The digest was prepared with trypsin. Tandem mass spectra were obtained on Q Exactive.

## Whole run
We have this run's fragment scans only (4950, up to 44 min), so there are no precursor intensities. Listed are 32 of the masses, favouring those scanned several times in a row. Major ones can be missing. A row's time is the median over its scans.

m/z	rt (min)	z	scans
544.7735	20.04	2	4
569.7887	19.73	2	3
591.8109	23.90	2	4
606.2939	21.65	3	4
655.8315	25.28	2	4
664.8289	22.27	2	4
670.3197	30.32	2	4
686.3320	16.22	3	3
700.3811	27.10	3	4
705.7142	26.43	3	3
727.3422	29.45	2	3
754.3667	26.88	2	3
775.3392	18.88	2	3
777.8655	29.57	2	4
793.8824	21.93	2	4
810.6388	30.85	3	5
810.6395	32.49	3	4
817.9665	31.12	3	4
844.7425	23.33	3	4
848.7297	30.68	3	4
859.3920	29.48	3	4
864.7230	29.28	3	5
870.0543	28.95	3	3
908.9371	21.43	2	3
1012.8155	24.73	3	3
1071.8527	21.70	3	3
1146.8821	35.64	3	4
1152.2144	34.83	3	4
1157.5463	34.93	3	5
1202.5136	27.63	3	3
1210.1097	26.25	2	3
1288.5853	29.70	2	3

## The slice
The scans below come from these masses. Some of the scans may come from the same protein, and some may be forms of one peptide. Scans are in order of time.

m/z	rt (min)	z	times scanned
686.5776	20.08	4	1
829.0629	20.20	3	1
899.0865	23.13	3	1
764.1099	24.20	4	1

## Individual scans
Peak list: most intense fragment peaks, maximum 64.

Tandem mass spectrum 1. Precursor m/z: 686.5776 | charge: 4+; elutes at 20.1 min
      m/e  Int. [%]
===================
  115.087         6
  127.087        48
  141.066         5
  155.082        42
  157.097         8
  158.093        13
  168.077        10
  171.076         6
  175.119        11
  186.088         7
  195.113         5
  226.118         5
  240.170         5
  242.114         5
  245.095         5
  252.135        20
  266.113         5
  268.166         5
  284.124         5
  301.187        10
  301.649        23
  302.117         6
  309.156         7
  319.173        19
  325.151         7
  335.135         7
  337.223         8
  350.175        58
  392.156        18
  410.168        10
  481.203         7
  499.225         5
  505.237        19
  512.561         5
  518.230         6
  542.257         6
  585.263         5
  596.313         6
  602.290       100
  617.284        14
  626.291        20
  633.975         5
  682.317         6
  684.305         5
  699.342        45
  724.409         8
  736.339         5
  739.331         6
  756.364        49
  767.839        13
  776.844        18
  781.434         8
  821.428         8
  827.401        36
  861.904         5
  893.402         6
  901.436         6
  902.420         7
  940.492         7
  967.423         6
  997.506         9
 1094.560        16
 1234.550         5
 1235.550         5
Top candidate: QGPSGSSGERGPPGPM[+15.9949]GPPGIAGPPGESGR - fairly confident, 90%
Fragment annotation: 127.09 int(GP-CO), 155.08 int(GP), 158.09 a2, 168.08 b2-H2O, 175.12 y1, 186.09 b2, 195.11 int(PP), 226.12 int(AGP), 242.11 int(GPS), 245.10 int(PM[+15.9949]), 252.14 int(GPP), 266.11 b3-NH3, 268.17 int(PGI), 284.12 int(PGE), 301.65 y6^2, 302.12 int(GPM[+15.9949]), 309.16 int(GPPG), 319.17 y3, 350.18 y7^2, 410.17 b5-NH3, 505.24 y5, 585.26 y6-NH3, 596.31 y13^2, 602.29 y6, 617.28 b14-H2O^2, 626.29 b14^2, 682.32 parent-NH3^4, 699.34 y7, 739.33 y8-NH3, 756.36 y8, 767.84 b17-H2O^2, 776.84 b17^2, 827.40 y9, 893.40 b20-H2O^2, 940.49 y10, 997.51 y11, 1094.56 y12, 1234.55 b14-NH3, 1235.55 b14-NH3 13C

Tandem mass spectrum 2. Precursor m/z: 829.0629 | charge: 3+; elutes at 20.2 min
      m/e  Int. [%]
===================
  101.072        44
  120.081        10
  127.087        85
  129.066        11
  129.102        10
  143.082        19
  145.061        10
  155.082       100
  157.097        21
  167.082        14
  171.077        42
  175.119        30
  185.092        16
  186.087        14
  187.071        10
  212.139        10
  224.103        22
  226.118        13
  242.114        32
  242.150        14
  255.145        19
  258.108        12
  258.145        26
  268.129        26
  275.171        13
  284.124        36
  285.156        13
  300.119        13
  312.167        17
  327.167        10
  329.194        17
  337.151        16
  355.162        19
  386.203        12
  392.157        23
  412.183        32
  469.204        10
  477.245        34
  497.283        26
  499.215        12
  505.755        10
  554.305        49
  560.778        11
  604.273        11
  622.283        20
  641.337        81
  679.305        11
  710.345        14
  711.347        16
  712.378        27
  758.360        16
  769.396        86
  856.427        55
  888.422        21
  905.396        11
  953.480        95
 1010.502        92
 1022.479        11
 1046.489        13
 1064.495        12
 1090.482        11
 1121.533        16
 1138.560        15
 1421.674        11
Top candidate: GAGPSGPQGPSGAPGPKGNSGEPGAPGN[+0.9840]K - doubtful, 30%; else something else - leaning, 70%
Fragment annotation: 101.07 a2, 129.07 b2, 129.10 y1-H2O, 186.09 b3, 641.34 y7

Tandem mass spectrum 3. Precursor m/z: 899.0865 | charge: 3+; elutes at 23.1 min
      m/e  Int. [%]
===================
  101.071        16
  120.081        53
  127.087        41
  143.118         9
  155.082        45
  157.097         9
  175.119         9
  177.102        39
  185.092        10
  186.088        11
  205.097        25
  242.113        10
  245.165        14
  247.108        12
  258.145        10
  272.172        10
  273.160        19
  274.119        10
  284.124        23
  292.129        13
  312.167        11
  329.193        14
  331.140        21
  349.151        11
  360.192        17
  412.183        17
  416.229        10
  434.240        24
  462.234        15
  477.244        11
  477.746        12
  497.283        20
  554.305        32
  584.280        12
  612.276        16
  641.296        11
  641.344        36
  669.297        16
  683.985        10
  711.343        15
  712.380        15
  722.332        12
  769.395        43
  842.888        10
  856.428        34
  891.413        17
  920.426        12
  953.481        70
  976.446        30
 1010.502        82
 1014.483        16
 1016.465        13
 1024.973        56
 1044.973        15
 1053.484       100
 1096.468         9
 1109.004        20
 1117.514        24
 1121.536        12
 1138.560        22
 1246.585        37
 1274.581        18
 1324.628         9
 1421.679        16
Top candidate: unknown

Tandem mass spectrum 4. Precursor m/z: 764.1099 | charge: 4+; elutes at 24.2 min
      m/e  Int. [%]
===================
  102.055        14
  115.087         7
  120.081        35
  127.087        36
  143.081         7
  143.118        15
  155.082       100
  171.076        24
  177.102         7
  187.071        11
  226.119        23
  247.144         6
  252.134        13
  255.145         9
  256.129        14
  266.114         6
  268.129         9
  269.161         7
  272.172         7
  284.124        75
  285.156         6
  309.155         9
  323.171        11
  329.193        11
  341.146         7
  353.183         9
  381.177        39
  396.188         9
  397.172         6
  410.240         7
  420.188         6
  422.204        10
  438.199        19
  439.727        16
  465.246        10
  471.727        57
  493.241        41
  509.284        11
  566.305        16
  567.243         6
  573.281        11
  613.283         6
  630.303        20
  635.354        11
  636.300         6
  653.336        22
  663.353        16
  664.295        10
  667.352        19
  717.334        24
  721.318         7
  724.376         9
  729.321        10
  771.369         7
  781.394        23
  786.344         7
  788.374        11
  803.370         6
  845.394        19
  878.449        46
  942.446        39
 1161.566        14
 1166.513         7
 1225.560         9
Top candidate: GIPGPPGSP[+15.9949]GPQGFQGPPGEPGEPGSSGPMGPR selected as M+1 - tentative, 50%; else GIP[+15.9949]GPPGSPGPQGFQGPPGEPGEPGSSGPMGPR selected as M+1 - doubtful, 20%; else GIPGPPGSPGPQGFQGPP[+15.9949]GEPGEPGSSGPMGPR selected as M+1 - doubtful, 10%; else GIPGPP[+15.9949]GSPGPQGFQGPPGEPGEPGSSGPMGPR selected as M+1 - doubtful, 5%; else something else - doubtful, 15%
Same sequence; the site is what is uncertain.
Fragment annotation (first sequence): 102.06 immonium E, 120.08 immonium F, 143.12 a2, 252.13 int(PGP), 255.15 y2-NH3, 266.11 int(PGE-H2O), 268.13 int(P[+15.9949]GP), 272.17 y2, 284.12 int(PGE), 309.16 int(GPPG), 329.19 y3, 341.15 int(GEPG), 381.18 int(PPGE), 396.19 int(P[+15.9949]GPQ), 438.20 int(PGEPG), 471.73 y10^2, 493.24 int(PGPPGS), 567.24 int(PGEPGE), 613.28 y13^2, 635.35 a8, 663.35 b8, 788.37 y8, 803.37 y17^2, 845.39 y9, 942.45 y10, 1225.56 y13

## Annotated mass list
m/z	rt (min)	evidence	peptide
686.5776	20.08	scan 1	QGPSGSSGERGPPGPM[+15.9949]GPPGIAGPPGESGR
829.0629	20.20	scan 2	GAGPSGPQGPSGAPGPKGNSGEPGAPGN[+0.9840]K (only a guess)
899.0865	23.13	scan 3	no label
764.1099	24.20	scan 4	GIPGPPGSP[+15.9949]GPQGFQGPPGEPGEPGSSGPMGPR selected as M+1 (site uncertain)